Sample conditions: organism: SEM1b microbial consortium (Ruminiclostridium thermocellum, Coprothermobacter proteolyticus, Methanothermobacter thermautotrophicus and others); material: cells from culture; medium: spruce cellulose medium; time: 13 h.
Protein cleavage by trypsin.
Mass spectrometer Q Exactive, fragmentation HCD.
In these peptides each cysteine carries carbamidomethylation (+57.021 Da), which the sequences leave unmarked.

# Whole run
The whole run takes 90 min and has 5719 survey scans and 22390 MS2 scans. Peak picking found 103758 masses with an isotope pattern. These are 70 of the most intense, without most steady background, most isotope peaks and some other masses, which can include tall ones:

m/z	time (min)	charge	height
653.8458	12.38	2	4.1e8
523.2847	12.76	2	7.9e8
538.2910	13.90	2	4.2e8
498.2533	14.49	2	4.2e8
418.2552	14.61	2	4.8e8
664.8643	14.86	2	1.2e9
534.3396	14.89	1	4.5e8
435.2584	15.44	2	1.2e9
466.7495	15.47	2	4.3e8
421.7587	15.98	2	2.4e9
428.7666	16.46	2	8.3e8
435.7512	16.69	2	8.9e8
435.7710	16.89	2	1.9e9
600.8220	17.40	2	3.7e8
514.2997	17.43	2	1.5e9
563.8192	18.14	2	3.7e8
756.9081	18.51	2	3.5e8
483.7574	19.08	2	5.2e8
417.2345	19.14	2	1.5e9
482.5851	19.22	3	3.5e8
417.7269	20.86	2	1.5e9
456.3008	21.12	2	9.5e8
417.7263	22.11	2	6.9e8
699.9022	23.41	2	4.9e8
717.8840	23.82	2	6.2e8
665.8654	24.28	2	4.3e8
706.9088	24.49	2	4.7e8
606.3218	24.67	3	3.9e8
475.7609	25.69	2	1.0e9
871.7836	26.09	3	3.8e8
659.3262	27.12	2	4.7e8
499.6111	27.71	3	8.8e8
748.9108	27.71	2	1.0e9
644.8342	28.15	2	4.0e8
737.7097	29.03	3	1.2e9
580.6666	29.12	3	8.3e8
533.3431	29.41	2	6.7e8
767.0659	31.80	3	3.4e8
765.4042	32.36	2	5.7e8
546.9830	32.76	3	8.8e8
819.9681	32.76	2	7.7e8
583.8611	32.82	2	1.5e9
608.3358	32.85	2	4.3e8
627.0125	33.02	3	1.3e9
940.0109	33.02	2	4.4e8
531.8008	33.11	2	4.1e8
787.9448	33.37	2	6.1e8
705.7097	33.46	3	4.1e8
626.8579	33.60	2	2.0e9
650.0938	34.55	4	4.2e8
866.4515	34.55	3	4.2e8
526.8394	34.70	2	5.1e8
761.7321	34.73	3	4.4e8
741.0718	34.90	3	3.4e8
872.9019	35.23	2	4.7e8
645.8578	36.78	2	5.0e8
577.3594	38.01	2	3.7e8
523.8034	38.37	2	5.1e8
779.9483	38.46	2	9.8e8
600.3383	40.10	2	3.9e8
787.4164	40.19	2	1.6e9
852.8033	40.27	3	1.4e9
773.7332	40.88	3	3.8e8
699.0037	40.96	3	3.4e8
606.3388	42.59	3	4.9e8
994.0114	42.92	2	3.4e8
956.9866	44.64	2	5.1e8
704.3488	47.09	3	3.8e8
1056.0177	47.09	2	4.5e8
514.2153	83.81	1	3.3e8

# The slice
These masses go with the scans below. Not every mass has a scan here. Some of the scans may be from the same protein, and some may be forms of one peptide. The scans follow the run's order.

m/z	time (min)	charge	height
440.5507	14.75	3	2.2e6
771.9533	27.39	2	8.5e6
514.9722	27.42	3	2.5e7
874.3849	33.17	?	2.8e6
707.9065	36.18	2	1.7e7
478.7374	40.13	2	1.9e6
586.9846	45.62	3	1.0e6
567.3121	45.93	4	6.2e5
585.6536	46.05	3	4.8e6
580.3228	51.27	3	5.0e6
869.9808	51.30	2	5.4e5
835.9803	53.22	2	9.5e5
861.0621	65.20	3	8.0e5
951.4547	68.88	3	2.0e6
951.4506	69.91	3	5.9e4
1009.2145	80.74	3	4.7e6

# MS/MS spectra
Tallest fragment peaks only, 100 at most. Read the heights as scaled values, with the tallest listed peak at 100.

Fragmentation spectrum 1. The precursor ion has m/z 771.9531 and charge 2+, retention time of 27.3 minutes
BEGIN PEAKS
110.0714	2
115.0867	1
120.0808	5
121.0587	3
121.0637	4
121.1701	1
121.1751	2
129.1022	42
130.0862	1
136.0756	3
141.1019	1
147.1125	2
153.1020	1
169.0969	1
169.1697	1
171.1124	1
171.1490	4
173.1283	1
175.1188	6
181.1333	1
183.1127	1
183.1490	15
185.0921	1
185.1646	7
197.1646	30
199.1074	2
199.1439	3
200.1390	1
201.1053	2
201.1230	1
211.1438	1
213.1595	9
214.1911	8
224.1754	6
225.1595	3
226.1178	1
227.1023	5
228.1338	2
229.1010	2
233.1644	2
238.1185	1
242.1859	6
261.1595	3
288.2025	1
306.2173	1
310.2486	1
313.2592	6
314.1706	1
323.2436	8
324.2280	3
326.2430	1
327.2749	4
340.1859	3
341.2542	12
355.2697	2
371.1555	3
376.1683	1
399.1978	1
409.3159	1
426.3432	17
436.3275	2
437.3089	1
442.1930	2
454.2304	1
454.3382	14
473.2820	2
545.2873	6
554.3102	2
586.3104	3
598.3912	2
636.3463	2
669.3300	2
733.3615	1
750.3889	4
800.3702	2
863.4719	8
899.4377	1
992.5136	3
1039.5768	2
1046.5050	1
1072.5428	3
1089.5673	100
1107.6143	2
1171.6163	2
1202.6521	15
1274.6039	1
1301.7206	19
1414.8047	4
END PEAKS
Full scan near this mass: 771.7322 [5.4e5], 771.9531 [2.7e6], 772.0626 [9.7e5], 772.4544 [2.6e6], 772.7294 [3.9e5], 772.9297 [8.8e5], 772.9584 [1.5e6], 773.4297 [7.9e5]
Putative peptide: KIVIPEINYGQLR
P(correct): 0.99
Competing matches: none close
Marked peaks:
175.1188 y1 +R
288.2025 y2 +L
473.2820 y4 +GQ
636.3463 y5 +Y
750.3889 y6 +N
863.4719 y7 +I
992.5136 y8 +E
1089.5673 y9 +P
545.2873 y9^2+
1202.6521 y10 +I
1301.7206 y11 +V
1414.8047 y12 +I
242.1859 b2 +KI
341.2542 b3 +V
454.3382 b4 +I
733.3615 y6-17
1072.5428 y9-17
224.1754 b2-18
225.1595 b2-17
323.2436 b3-18
324.2280 b3-17
436.3275 b4-18
437.3089 b4-17
214.1911 a2
313.2592 a3
426.3432 a4
183.1490 internal IP-28
185.1646 internal IV-28
199.1074 internal PE-28
200.1390 internal IN-28
211.1438 internal IP
213.1595 internal IV
227.1023 internal PE
228.1338 internal IN
326.2430 internal IVI
340.1859 internal IPE
454.2304 internal PEIN
136.0756 Imm-Y
Likely co-fragmented peptide: KVVISAPSADAPMFVMGVNHDK/3 at m/z 771.73, with y1 147.1125, y3 399.1978, b6 598.3912, y6 669.3300, y7 800.3702, y8 899.4377, b11 1039.5768, y9 1046.5050, y11 1274.6039

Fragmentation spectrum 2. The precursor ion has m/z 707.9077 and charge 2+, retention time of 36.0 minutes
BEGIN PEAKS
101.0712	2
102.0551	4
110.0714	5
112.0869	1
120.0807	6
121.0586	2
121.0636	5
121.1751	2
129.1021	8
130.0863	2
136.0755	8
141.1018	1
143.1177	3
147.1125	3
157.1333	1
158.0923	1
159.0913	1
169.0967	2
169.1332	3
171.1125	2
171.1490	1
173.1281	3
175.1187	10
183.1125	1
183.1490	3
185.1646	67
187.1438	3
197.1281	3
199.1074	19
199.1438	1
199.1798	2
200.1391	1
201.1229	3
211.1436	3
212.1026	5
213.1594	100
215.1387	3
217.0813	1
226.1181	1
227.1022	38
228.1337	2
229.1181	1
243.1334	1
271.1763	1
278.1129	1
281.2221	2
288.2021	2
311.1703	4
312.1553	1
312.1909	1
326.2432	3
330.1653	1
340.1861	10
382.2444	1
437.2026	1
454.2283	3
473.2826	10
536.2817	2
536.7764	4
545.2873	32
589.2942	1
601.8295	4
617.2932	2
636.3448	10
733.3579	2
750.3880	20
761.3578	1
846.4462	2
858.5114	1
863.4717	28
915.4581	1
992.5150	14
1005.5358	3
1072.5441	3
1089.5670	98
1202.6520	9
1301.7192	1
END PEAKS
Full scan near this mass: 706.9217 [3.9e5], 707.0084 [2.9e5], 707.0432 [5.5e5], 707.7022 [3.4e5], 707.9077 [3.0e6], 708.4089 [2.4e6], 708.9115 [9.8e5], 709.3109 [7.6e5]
Relative to scan 1, this peptide measures about 128.09 Da lighter. Shared peaks include that scan's y5, y6, y7, y8, y9, y9^2+, y10 and y11. Moved by the same mass: scan 1's b3 to 213.1594 (b2 here), b4 to 326.2432 (b3 here).
Putative peptide: IVIPEINYGQLR
P(correct): 0.99
Competing matches: none close
Marked peaks:
175.1187 y1 +R
288.2021 y2 +L
473.2826 y4 +GQ
636.3448 y5 +Y
750.3880 y6 +N
863.4717 y7 +I
992.5150 y8 +E
1089.5670 y9 +P
545.2873 y9^2+
1202.6520 y10 +I
601.8295 y10^2+
1301.7192 y11 +V
213.1594 b2 +IV
326.2432 b3 +I
158.0923 y1-17
271.1763 y2-17
733.3579 y6-17
846.4462 y7-17
1072.5441 y9-17
536.2817 y9-18^2+
536.7764 y9-17^2+
185.1646 a2
183.1490 internal IP-28
199.1074 internal PE-28
200.1391 internal IN-28
211.1436 internal IP
215.1387 internal EI-28
227.1022 internal PE
228.1337 internal IN
243.1334 internal EI
278.1129 internal NY
340.1861 internal IPE
454.2283 internal PEIN
617.2932 internal PEINY
101.0712 Imm-Q
102.0551 Imm-E
112.0869 Imm-R-17
136.0755 Imm-Y

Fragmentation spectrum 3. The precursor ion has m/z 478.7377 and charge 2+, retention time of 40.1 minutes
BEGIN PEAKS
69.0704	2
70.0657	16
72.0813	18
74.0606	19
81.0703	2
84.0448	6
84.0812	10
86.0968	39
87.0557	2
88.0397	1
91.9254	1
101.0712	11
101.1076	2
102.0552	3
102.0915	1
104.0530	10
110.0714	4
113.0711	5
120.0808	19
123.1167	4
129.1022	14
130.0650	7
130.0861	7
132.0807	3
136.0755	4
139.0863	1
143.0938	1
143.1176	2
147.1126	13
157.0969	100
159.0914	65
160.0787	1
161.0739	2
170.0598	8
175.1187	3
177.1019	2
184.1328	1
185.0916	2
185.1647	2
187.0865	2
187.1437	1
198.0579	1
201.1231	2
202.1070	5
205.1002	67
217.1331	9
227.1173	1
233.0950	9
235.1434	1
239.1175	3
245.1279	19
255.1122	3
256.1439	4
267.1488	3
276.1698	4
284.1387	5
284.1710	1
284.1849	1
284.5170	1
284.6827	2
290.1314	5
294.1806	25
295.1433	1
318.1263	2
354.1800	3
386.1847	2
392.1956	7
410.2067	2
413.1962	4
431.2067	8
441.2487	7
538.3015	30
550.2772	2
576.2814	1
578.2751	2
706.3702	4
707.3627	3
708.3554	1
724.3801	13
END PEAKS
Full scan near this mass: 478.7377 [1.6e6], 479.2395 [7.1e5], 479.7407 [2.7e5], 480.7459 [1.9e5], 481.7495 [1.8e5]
Putative peptide: TMWPFFK
P(correct): 0.99
Competing matches: none close
Marked peaks:
147.1126 y1 +K
294.1806 y2 +F
441.2487 y3 +F
538.3015 y4 +P
724.3801 y5 +W
233.0950 b2 +TM
129.1022 y1-18
130.0861 y1-17
276.1698 y2-18
354.1800 y5-17^2+
74.0606 a1
205.1002 a2
217.1331 internal PF-28
245.1279 internal PF
256.1439 internal WP-28
267.1488 internal FF-28
284.1387 internal WP
290.1314 internal MW-28
295.1433 internal FF
318.1263 internal MW
392.1956 internal PFF
431.2067 internal WPF
578.2751 internal WPFF
70.0657 Imm-P
84.0812 Imm-K-17
101.1076 Imm-K
104.0530 Imm-M
120.0808 Imm-F
159.0914 Imm-W

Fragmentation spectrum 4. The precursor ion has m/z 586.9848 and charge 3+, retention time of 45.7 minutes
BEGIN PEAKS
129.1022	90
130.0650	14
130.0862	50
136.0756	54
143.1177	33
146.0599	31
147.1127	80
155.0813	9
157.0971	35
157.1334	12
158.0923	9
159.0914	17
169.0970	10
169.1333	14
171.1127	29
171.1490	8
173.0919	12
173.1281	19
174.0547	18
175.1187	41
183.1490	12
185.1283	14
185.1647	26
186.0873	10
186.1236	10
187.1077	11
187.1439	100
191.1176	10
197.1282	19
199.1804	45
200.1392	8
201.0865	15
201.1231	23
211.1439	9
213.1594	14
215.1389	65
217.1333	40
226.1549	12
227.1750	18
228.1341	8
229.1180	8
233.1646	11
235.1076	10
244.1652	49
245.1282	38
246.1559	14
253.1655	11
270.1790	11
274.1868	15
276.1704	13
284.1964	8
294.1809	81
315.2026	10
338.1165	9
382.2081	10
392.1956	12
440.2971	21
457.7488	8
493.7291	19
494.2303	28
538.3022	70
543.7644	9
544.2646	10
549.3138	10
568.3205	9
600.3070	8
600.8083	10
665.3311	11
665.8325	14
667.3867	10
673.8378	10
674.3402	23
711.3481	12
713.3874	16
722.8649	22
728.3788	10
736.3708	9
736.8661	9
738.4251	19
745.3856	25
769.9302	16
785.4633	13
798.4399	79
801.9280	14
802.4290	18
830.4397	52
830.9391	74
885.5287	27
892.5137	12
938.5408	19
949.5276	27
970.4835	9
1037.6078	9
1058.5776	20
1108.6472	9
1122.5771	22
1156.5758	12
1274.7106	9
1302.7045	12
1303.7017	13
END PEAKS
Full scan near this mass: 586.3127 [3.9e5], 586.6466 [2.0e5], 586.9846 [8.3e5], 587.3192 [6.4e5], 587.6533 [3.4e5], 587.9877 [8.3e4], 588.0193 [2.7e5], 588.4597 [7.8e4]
Relative to scan 3, this peptide measures about 802.47 Da heavier. Shared peaks include that scan's y1, y2 and y4.
Putative peptide: VGLIRPFTM(+15.99)W(+3.99)PFFK
P(correct): 0.90
Competing matches: none close
Marked peaks:
147.1127 y1 +K
294.1809 y2 +F
538.3022 y4 +PF
728.3788 y5 +W(+3.99)
745.3856 y11^2+
801.9280 y12^2+ +L
830.4397 y13^2+ +G
157.0971 b2 +VG
270.1790 b3 +L
130.0862 y1-17
276.1704 y2-18
711.3481 y5-17
1156.5758 y9-64
713.3874 y11-64^2+
736.8661 y11-17^2+
769.9302 y12-64^2+
798.4399 y13-64^2+
129.1022 a2
284.1964 internal GLI
392.1956 internal PFF
440.2971 internal GLIR
159.0914 Imm-W
802.4290 y12^2+ iso1
830.9391 y13^2+ iso1

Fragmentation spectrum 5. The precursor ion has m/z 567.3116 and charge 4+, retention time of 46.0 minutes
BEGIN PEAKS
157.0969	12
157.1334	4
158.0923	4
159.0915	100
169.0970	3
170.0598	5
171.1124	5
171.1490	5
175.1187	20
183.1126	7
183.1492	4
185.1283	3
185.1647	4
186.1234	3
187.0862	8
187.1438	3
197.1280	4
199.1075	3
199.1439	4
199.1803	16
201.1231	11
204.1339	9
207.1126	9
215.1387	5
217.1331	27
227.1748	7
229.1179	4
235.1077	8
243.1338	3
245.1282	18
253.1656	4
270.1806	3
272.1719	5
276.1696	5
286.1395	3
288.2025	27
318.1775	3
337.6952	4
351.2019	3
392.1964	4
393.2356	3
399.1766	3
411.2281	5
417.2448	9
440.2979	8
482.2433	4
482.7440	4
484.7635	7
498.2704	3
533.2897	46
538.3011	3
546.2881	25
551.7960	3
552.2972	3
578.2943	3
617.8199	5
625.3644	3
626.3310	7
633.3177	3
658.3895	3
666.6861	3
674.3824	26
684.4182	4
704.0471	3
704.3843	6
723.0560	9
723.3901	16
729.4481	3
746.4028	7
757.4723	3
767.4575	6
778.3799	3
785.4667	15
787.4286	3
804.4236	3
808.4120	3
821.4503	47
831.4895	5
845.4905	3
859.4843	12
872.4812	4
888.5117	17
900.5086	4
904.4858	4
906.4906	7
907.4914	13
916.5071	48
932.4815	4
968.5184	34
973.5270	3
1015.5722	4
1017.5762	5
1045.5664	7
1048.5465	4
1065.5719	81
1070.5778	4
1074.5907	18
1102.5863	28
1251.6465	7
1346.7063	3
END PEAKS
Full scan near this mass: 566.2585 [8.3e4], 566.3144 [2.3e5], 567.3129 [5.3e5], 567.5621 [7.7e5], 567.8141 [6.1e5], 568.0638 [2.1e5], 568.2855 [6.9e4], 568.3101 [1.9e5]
Putative peptide: VGLIRPFTMWPFFKEELR
P(correct): 0.99
Competing matches: none close
Marked peaks:
175.1187 y1 +R
288.2025 y2 +L
417.2448 y3 +E
546.2881 y4 +E
674.3824 y5 +K
337.6952 y5^2+
821.4503 y6 +F
411.2281 y6^2+
968.5184 y7 +F
484.7635 y7^2+
1065.5719 y8 +P
533.2897 y8^2+
1251.6465 y9 +W
626.3310 y9^2+
704.0471 y16^3+
723.0560 y17^3+ +G
157.0969 b2 +VG
270.1806 b3 +L
1015.5722 b9
723.3901 b12^2+ +WPF
158.0923 y1-17
804.4236 y6-17
1048.5465 y8-17
617.8199 y9-17^2+
171.1124 internal GL
199.1803 internal LI-28
215.1387 internal EL-28
217.1331 internal PF-28
227.1748 internal LI
243.1338 internal EL
245.1282 internal PF
276.1696 internal FK
392.1964 internal PFF
440.2979 internal GLIR
778.3799 internal PFFKEE
159.0915 Imm-W
704.3843 y16^3+ iso1

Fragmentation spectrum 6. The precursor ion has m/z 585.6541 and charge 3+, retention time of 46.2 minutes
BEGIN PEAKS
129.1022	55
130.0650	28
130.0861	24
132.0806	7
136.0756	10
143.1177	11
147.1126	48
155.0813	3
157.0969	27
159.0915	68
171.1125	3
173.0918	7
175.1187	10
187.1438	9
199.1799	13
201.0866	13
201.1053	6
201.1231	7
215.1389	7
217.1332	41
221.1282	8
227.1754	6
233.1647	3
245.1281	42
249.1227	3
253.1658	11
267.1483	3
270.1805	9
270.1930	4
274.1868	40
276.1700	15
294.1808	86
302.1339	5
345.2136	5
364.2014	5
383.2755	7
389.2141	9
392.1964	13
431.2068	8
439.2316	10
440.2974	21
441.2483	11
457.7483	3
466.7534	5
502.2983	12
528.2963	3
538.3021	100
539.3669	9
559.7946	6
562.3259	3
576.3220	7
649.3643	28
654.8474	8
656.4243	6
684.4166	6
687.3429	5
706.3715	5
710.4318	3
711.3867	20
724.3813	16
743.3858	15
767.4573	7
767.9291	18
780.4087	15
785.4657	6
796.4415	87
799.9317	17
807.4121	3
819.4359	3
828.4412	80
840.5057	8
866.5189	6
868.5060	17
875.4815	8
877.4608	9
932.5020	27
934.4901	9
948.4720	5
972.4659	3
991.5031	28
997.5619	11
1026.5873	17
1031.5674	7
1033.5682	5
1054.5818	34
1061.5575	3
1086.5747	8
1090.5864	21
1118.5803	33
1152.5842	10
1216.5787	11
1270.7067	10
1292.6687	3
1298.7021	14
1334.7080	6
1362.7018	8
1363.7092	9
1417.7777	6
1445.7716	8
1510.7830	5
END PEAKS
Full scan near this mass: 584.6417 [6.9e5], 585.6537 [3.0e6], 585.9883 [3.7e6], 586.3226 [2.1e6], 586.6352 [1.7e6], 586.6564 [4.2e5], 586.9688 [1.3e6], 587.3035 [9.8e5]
Compared with scan 4, this peptide measures about 3.99 Da lighter. The peaks in common include that scan's b2, b3, y1, y2 and y4. Shifted by that mass, divided by the ion's charge: that scan's y5 to 724.3813, y11^2+ to 743.3858, y12^2+ to 799.9317, y13^2+ to 828.4412.
Putative peptide: VGLIRPFTM(+15.99)WPFFK
P(correct): 0.99
Competing matches: none close
Marked peaks:
147.1126 y1 +K
294.1808 y2 +F
441.2483 y3 +F
221.1282 y3^2+
538.3021 y4 +P
724.3813 y5 +W
972.4659 y7 +TM(+15.99)
1216.5787 y9 +PF
743.3858 y11^2+ +IR
799.9317 y12^2+ +L
828.4412 y13^2+ +G
157.0969 b2 +VG
270.1805 b3 +L
539.3669 b5 +IR
1031.5674 b9
130.0861 y1-17
276.1700 y2-18
807.4121 y6-64
1152.5842 y9-64
711.3867 y11-64^2+
767.9291 y12-64^2+
796.4415 y13-64^2+
819.4359 y13-18^2+
866.5189 b8-18
129.1022 a2
383.2755 internal LIR
392.1964 internal PFF
431.2068 internal WPF
440.2974 internal GLIR
159.0915 Imm-W

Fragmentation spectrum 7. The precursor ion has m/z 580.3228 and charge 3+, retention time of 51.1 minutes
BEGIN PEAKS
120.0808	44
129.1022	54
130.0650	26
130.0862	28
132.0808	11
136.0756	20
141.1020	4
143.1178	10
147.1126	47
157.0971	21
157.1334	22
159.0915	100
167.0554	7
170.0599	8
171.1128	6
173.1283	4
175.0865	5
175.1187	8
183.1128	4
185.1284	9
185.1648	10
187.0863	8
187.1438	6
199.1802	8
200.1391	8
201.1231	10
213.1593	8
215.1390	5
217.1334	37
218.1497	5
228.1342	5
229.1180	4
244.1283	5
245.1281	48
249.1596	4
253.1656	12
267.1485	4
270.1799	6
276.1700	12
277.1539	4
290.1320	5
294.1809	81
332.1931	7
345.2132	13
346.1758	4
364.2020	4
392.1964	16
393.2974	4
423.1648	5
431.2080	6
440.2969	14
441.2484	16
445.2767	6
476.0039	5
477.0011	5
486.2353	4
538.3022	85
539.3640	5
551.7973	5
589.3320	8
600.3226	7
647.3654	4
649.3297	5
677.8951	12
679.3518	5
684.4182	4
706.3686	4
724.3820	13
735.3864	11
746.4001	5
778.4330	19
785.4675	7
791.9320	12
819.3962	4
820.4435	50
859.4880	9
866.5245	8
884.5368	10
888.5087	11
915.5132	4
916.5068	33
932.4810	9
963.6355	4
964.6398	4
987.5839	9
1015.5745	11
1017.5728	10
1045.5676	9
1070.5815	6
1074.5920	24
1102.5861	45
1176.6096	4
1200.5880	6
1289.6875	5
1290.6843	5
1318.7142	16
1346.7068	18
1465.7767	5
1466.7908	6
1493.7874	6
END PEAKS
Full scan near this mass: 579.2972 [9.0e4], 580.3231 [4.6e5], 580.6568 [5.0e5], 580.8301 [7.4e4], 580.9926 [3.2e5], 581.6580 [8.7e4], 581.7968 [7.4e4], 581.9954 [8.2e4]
Against scan 6, the neutral mass is about 15.99 Da lighter. Recurring here: that scan's b2, b3, b5, y1, y2, y3, y4 and y5. Shifted by that mass, divided by the ion's charge: scan 6's b9 to 1015.5745, y9 to 1200.5880, y11^2+ to 735.3864, y12^2+ to 791.9320, y13^2+ to 820.4435.
Putative peptide: VGLIRPFTMWPFFK
P(correct): 0.99
Competing matches: none close
Marked peaks:
147.1126 y1 +K
294.1809 y2 +F
441.2484 y3 +F
538.3022 y4 +P
724.3820 y5 +W
1200.5880 y9
735.3864 y11^2+ +IR
791.9320 y12^2+ +L
820.4435 y13^2+ +G
157.0971 b2 +VG
270.1799 b3 +L
539.3640 b5 +IR
884.5368 b8 +PFT
1015.5745 b9 +M
130.0862 y1-17
276.1700 y2-18
277.1539 y2-17
866.5245 b8-18
129.1022 a2
987.5839 a9
143.1178 internal GL-28
171.1128 internal GL
217.1334 internal PF-28
245.1281 internal PF
346.1758 internal PFT
392.1964 internal PFF
431.2080 internal WPF
440.2969 internal GLIR
120.0808 Imm-F
159.0915 Imm-W

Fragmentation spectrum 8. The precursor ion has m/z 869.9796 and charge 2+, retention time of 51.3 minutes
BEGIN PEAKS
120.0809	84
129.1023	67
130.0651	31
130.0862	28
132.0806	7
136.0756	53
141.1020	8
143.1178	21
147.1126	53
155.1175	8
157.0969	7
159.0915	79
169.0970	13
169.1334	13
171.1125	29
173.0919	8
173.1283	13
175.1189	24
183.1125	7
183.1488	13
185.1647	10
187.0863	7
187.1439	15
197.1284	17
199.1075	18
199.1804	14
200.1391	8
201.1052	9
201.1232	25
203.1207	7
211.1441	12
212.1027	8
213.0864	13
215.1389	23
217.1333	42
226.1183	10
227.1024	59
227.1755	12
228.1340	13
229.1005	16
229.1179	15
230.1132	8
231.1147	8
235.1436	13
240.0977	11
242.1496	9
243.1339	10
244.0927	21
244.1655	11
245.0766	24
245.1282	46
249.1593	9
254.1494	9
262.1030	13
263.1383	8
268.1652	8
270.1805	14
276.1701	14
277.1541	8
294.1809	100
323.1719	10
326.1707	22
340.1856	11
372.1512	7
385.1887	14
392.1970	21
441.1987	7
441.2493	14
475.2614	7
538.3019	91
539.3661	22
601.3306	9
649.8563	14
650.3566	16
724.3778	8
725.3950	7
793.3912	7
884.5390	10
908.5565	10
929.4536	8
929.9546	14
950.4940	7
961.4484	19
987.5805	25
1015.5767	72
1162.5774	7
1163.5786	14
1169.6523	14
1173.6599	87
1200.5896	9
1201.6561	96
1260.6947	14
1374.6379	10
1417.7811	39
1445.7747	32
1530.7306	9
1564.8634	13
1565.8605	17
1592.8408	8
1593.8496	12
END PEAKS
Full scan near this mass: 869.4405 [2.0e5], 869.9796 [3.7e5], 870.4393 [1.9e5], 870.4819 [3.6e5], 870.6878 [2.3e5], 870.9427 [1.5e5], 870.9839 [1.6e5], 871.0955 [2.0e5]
The same neutral mass as scan 7, in a different charge state and at about the same time. The peaks in common include scan 7's b8, b9, y1, y2, y3, y4, y5 and y9.
Putative peptide: VGLIRPFTMWPFFK
P(correct): 0.99
Competing matches: none close
Marked peaks:
147.1126 y1 +K
294.1809 y2 +F
441.2493 y3 +F
538.3019 y4 +P
724.3778 y5 +W
1200.5896 y9
157.0969 b2 +VG
270.1805 b3 +L
539.3661 b5 +IR
884.5390 b8 +PFT
1015.5767 b9 +M
1201.6561 b10 +W
601.3306 b10^2+
649.8563 b11^2+ +P
1445.7747 b12 +F
1592.8408 b13 +F
130.0862 y1-17
276.1701 y2-18
277.1541 y2-17
129.1023 a2
987.5805 a9
1173.6599 a10
1417.7811 a12
143.1178 internal GL-28
171.1125 internal GL
199.1804 internal LI-28
217.1333 internal PF-28
227.1755 internal LI
245.1282 internal PF
392.1970 internal PFF
120.0809 Imm-F
159.0915 Imm-W
650.3566 b11^2+ iso1
1593.8496 b13 iso1

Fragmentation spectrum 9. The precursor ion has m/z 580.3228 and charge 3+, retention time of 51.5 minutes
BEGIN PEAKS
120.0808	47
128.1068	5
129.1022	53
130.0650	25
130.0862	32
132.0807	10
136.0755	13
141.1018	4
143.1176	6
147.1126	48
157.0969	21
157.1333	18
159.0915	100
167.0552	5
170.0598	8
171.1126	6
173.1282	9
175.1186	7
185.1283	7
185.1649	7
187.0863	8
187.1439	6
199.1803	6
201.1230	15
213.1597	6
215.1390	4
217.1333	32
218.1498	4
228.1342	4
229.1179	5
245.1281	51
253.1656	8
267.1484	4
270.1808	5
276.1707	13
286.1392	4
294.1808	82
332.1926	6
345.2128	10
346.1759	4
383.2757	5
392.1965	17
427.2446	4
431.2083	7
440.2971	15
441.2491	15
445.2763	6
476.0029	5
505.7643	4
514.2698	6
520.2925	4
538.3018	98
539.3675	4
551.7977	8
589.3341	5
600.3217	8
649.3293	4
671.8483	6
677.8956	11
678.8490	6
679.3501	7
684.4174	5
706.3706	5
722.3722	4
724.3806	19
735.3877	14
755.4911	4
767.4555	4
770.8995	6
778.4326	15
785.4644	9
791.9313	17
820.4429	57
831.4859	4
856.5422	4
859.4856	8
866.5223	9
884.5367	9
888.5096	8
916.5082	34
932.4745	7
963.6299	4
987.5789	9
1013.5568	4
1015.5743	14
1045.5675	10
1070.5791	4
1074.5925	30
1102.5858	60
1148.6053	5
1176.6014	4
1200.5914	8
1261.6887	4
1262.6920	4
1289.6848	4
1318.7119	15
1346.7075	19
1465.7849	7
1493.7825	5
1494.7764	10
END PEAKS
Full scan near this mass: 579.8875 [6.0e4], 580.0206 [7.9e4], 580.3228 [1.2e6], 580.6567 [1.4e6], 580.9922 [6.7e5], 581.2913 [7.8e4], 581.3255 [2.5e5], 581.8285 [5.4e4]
The same precursor as scan 7 and at about the same time. The peaks in common include scan 7's y2, y3, y4, y5, y9, y11^2+, y12^2+ and y13^2+.
Putative peptide: VGLIRPFTMWPFFK
P(correct): 0.99
Competing matches: none close
Marked peaks:
147.1126 y1 +K
294.1808 y2 +F
441.2491 y3 +F
538.3018 y4 +P
724.3806 y5 +W
1200.5914 y9
678.8490 y10^2+ +R
735.3877 y11^2+ +I
791.9313 y12^2+ +L
820.4429 y13^2+ +G
157.0969 b2 +VG
270.1808 b3 +L
539.3675 b5 +IR
884.5367 b8 +PFT
1015.5743 b9 +M
130.0862 y1-17
276.1707 y2-18
520.2925 y4-18
866.5223 b8-18
129.1022 a2
856.5422 a8
987.5789 a9
143.1176 internal GL-28
171.1126 internal GL
217.1333 internal PF-28
245.1281 internal PF
346.1759 internal PFT
383.2757 internal LIR
392.1965 internal PFF
431.2083 internal WPF
440.2971 internal GLIR
120.0808 Imm-F
159.0915 Imm-W
679.3501 y10^2+ iso1

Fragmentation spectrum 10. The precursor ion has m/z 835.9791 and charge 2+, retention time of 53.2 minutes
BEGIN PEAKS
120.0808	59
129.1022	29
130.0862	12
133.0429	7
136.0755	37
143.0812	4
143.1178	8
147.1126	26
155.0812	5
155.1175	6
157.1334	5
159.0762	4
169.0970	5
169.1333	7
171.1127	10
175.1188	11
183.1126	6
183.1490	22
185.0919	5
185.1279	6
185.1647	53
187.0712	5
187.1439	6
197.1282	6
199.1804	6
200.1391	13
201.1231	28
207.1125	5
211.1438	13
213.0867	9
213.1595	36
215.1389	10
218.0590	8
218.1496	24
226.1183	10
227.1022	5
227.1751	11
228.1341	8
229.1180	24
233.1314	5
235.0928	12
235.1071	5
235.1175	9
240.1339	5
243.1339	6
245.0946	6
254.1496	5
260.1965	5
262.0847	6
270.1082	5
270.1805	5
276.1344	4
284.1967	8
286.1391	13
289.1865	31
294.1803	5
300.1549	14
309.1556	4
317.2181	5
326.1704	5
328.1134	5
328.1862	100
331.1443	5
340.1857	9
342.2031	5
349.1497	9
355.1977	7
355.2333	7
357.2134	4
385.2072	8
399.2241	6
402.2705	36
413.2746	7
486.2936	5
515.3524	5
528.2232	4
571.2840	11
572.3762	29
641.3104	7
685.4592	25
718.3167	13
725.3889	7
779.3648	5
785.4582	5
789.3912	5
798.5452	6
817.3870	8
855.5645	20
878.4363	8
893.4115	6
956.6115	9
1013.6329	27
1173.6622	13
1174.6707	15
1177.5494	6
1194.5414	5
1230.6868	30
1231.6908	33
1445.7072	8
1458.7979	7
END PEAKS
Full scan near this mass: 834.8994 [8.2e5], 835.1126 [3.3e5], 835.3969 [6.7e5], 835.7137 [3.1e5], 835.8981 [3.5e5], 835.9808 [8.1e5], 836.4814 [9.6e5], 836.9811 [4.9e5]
Putative peptide: VLDLGCGTGILGIIAAK
P(correct): 0.99
Competing matches: none close
Marked peaks:
147.1126 y1 +K
218.1496 y2 +A
289.1865 y3 +A
402.2705 y4 +I
515.3524 y5 +I
572.3762 y6 +G
685.4592 y7 +L
798.5452 y8 +I
855.5645 y9 +G
956.6115 y10 +T
1013.6329 y11 +G
1173.6622 y12 +C
1230.6868 y13 +G
1458.7979 y15 +DL
213.1595 b2 +VL
328.1862 b3 +D
129.1022 y1-18
130.0862 y1-17
200.1391 y2-18
201.1231 y2-17
185.1647 a2
143.0812 internal AA
143.1178 internal LG-28
157.1334 internal IA-28
159.0762 internal GT
171.1127 internal LG
185.1279 internal IA
199.1804 internal IL-28
218.0590 internal GC
227.1751 internal IL
229.1180 internal LD
284.1967 internal GIL
286.1391 internal DLG
331.1443 internal LGC
342.2031 internal LDL
355.2333 internal GIIA
399.2241 internal LDLG
133.0429 Imm-C(cam)
1174.6707 y12 iso1
1231.6908 y13 iso1

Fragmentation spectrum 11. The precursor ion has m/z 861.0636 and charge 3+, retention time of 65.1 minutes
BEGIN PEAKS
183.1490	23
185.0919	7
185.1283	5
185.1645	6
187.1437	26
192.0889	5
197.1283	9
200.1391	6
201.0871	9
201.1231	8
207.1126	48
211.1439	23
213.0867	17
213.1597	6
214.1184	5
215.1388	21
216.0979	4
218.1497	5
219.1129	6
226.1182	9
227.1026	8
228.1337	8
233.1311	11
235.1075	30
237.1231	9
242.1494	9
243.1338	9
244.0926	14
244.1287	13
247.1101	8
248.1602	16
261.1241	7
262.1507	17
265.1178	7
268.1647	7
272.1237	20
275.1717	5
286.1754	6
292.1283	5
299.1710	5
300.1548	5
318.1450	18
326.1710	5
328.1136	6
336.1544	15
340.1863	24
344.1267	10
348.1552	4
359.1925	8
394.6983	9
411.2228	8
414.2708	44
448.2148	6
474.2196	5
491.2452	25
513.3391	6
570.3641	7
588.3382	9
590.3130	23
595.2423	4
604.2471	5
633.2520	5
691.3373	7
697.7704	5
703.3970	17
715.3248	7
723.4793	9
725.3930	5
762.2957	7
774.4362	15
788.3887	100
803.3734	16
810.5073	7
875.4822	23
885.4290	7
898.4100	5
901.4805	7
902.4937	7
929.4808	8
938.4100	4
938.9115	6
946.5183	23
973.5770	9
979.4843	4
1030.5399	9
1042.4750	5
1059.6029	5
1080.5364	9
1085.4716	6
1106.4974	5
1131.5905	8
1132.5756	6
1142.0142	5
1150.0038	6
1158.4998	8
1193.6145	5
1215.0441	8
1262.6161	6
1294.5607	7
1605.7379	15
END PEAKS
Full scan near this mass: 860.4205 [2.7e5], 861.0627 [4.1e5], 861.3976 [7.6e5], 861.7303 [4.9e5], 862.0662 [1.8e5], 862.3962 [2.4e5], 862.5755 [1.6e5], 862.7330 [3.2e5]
Putative peptide: no peptide assigned

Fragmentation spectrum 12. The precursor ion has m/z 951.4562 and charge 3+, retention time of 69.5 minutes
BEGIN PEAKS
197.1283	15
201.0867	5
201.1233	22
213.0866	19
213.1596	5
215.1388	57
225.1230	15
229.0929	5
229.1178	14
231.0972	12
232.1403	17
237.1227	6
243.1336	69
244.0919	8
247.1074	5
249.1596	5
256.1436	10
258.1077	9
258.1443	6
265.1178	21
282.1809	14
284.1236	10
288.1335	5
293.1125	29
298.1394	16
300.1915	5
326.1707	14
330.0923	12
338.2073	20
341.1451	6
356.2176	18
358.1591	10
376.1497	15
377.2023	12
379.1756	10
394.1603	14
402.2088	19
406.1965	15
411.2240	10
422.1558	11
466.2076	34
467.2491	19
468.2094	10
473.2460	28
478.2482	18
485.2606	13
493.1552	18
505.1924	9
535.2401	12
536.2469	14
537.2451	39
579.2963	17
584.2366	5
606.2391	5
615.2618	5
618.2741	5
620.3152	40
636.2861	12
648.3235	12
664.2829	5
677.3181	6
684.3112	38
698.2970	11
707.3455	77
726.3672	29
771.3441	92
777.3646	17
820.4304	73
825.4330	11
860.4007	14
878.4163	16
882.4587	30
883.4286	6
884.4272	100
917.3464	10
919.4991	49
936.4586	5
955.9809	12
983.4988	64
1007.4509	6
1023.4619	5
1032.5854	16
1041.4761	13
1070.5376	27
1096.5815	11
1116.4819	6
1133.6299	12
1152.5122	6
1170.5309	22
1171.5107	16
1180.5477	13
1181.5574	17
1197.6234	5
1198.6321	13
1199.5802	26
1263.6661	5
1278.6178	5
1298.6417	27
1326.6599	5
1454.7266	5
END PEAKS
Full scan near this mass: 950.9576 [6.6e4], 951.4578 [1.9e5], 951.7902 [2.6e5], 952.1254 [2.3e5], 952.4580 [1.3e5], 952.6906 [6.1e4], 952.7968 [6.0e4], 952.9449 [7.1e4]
Putative peptide: ELIEYETYELDGAETLVISFASM(+15.99)GR
P(correct): 0.99
Competing matches: none close
Marked peaks:
232.1403 y2 +GR
379.1756 y3 +M(+15.99)
466.2076 y4 +S
537.2451 y5 +A
684.3112 y6 +F
771.3441 y7 +S
884.4272 y8 +I
983.4988 y9 +V
1096.5815 y10 +L
1197.6234 y11 +T
1326.6599 y12 +E
1454.7266 y14 +GA
243.1336 b2 +EL
356.2176 b3 +I
485.2606 b4 +E
648.3235 b5 +Y
777.3646 b6 +E
878.4163 b7 +T
1041.4761 b8 +Y
402.2088 y4-64
473.2460 y5-64
620.3152 y6-64
707.3455 y7-64
820.4304 y8-64
919.4991 y9-64
1032.5854 y10-64
1133.6299 y11-64
225.1230 b2-18
338.2073 b3-18
467.2491 b4-18
860.4007 b7-18
1023.4619 b8-18
1152.5122 b9-18
215.1388 a2
201.0867 internal AE
201.1233 internal IS
213.0866 internal ET-18
213.1596 internal LV
229.1178 internal LD
231.0972 internal ET
237.1227 internal TY-28
244.0919 internal DGA
247.1074 internal TY-18
258.1077 internal GAE
265.1178 internal TY
282.1809 internal VIS-18
293.1125 internal EY
300.1915 internal VIS
358.1591 internal ELD
376.1497 internal YET-18
394.1603 internal YET
406.1965 internal IEY
422.1558 internal EYE
535.2401 internal IEYE

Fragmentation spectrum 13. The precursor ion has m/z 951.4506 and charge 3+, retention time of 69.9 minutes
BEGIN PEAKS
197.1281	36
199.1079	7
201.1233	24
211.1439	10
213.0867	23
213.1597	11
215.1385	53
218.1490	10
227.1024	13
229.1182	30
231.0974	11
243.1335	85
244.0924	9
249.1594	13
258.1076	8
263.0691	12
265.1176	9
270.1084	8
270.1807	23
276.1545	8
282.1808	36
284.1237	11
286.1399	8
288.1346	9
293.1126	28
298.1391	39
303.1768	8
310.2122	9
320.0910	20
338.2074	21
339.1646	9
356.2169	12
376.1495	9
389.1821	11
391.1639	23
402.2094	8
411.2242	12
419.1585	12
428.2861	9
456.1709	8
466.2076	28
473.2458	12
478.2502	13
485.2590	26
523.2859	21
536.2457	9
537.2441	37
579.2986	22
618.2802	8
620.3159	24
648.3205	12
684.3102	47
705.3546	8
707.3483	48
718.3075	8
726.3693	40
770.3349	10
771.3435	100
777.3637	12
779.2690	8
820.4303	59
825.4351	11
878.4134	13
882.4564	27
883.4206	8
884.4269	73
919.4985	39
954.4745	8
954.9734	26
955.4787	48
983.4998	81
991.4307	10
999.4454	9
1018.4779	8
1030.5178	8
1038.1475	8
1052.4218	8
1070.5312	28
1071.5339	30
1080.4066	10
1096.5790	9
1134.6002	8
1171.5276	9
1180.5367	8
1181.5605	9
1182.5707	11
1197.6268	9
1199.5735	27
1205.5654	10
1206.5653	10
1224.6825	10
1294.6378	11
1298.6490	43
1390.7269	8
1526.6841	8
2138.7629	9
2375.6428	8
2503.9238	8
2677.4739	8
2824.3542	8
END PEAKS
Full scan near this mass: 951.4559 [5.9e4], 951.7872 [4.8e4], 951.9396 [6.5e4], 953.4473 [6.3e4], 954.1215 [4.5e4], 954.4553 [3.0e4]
The same precursor as scan 12 and at about the same time. The peaks in common include scan 12's y4, y5, y6, y7, y8, y9, y10 and y11.
Putative peptide: ELIEYETYELDGAETLVISFASM(+15.99)GR
P(correct): 0.90
Competing matches: none close
Marked peaks:
466.2076 y4
537.2441 y5 +A
684.3102 y6 +F
771.3435 y7 +S
884.4269 y8 +I
983.4998 y9 +V
1096.5790 y10 +L
1197.6268 y11 +T
243.1335 b2 +EL
356.2169 b3 +I
485.2590 b4 +E
648.3205 b5 +Y
777.3637 b6 +E
878.4134 b7 +T
1526.6841 b13
402.2094 y4-64
473.2458 y5-64
620.3159 y6-64
707.3483 y7-64
820.4303 y8-64
919.4985 y9-64
1390.7269 y14-64
338.2074 b3-18
215.1385 a2
244.0924 internal DGA
258.1076 internal GAE
286.1399 internal LDG

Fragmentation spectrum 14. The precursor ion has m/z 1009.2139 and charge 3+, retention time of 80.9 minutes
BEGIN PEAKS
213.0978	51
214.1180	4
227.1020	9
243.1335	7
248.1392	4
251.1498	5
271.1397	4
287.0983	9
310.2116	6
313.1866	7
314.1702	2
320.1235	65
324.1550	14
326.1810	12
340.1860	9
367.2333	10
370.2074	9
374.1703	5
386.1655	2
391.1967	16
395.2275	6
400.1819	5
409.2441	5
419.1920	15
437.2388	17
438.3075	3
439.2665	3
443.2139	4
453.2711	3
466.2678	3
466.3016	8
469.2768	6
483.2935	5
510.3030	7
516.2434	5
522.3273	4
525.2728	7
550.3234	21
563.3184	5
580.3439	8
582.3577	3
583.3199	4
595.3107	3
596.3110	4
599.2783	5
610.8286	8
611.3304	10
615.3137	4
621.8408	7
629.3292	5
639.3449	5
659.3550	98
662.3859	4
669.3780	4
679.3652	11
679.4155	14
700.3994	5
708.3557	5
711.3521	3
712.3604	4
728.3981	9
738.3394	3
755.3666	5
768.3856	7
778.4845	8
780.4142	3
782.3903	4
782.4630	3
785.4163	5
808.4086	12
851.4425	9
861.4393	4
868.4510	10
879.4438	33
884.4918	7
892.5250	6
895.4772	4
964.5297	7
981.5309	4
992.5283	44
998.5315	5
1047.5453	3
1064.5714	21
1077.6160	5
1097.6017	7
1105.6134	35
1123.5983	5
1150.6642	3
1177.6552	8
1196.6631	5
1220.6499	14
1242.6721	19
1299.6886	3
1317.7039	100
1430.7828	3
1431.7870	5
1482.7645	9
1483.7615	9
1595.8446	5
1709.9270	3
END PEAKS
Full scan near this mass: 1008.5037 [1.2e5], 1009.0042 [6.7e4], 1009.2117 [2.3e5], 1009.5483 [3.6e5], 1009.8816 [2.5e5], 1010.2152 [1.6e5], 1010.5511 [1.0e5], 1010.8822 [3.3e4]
Putative peptide: GFDVPVLGVNVVNGDLIPPELIEEAILHG
P(correct): 0.99
Competing matches: none close
Marked peaks:
213.0978 y2 +HG
326.1810 y3 +L
439.2665 y4 +I
510.3030 y5 +A
639.3449 y6 +E
768.3856 y7 +E
1123.5983 y10 +ELI
1220.6499 y11 +P
610.8286 y11^2+
1317.7039 y12 +P
659.3550 y12^2+
1430.7828 y13 +I
320.1235 b3 +GFD
419.1920 b4 +V
516.2434 b5 +P
615.3137 b6 +V
728.3981 b7 +L
785.4163 b8 +G
884.4918 b9 +V
998.5315 b10 +N
1097.6017 b11 +V
1196.6631 b12 +V
1482.7645 b15 +NGD
1595.8446 b16 +L
1299.6886 y12-18
391.1967 a4
700.3994 a7
214.1180 internal VN
227.1020 internal PE
243.1335 internal EL
251.1498 internal LH
271.1397 internal GVN
287.0983 internal NGD
310.2116 internal PVL
313.1866 internal VNV
314.1702 internal EAI
324.1550 internal PPE
340.1860 internal PEL
367.2333 internal PVLG
370.2074 internal GVNV
386.1655 internal VNGD
400.1819 internal NGDL
437.2388 internal IPPE
443.2139 internal IEEA
453.2711 internal PELI
466.3016 internal PVLGV
550.3234 internal PPELI
580.3439 internal PVLGVN
679.3652 internal PPELIE
711.3521 internal PELIEE
611.3304 y11^2+ iso1
1431.7870 y13 iso1
1483.7615 b15 iso1

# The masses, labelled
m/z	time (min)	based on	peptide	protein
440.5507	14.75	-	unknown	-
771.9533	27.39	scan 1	KIVIPEINYGQLR	OorA subunit of 2-oxoglutarate:acceptor oxidoreductase (B5Y9E3)
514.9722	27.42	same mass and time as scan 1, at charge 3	KIVIPEINYGQLR	OorA subunit of 2-oxoglutarate:acceptor oxidoreductase (B5Y9E3)
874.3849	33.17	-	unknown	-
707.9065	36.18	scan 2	IVIPEINYGQLR	OorA subunit of 2-oxoglutarate:acceptor oxidoreductase (B5Y9E3)
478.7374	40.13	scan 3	TMWPFFK	OorA subunit of 2-oxoglutarate:acceptor oxidoreductase (B5Y9E3)
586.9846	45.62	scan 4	VGLIRPFTM(+15.99)W(+3.99)PFFK	OorA subunit of 2-oxoglutarate:acceptor oxidoreductase (B5Y9E3)
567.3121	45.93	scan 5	VGLIRPFTMWPFFKEELR	OorA subunit of 2-oxoglutarate:acceptor oxidoreductase (B5Y9E3)
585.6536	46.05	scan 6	VGLIRPFTM(+15.99)WPFFK	OorA subunit of 2-oxoglutarate:acceptor oxidoreductase (B5Y9E3)
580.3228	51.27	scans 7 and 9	VGLIRPFTMWPFFK	OorA subunit of 2-oxoglutarate:acceptor oxidoreductase (B5Y9E3)
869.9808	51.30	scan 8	VGLIRPFTMWPFFK	OorA subunit of 2-oxoglutarate:acceptor oxidoreductase (B5Y9E3)
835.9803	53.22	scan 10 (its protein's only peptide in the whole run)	VLDLGCGTGILGIIAAK	prmA (rests on one peptide)
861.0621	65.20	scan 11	unknown	-
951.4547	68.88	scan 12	ELIEYETYELDGAETLVISFASM(+15.99)GR	OorA subunit of 2-oxoglutarate:acceptor oxidoreductase (B5Y9E3)
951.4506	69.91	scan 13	ELIEYETYELDGAETLVISFASM(+15.99)GR	OorA subunit of 2-oxoglutarate:acceptor oxidoreductase (B5Y9E3)
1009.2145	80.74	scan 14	GFDVPVLGVNVVNGDLIPPELIEEAILHG	OorA subunit of 2-oxoglutarate:acceptor oxidoreductase (B5Y9E3)

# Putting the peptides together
- Scans 1, 2, 3, 4, 5, 6, 7, 8, 9, 12, 13 and 14: 7 peptides of OorA subunit of 2-oxoglutarate:acceptor oxidoreductase (COPRO5265_1079, B5Y9E3, Coprothermobacter proteolyticus). These scans cover residues 258-282, 298-315, 325-337 and 346-374 of its 374 residues.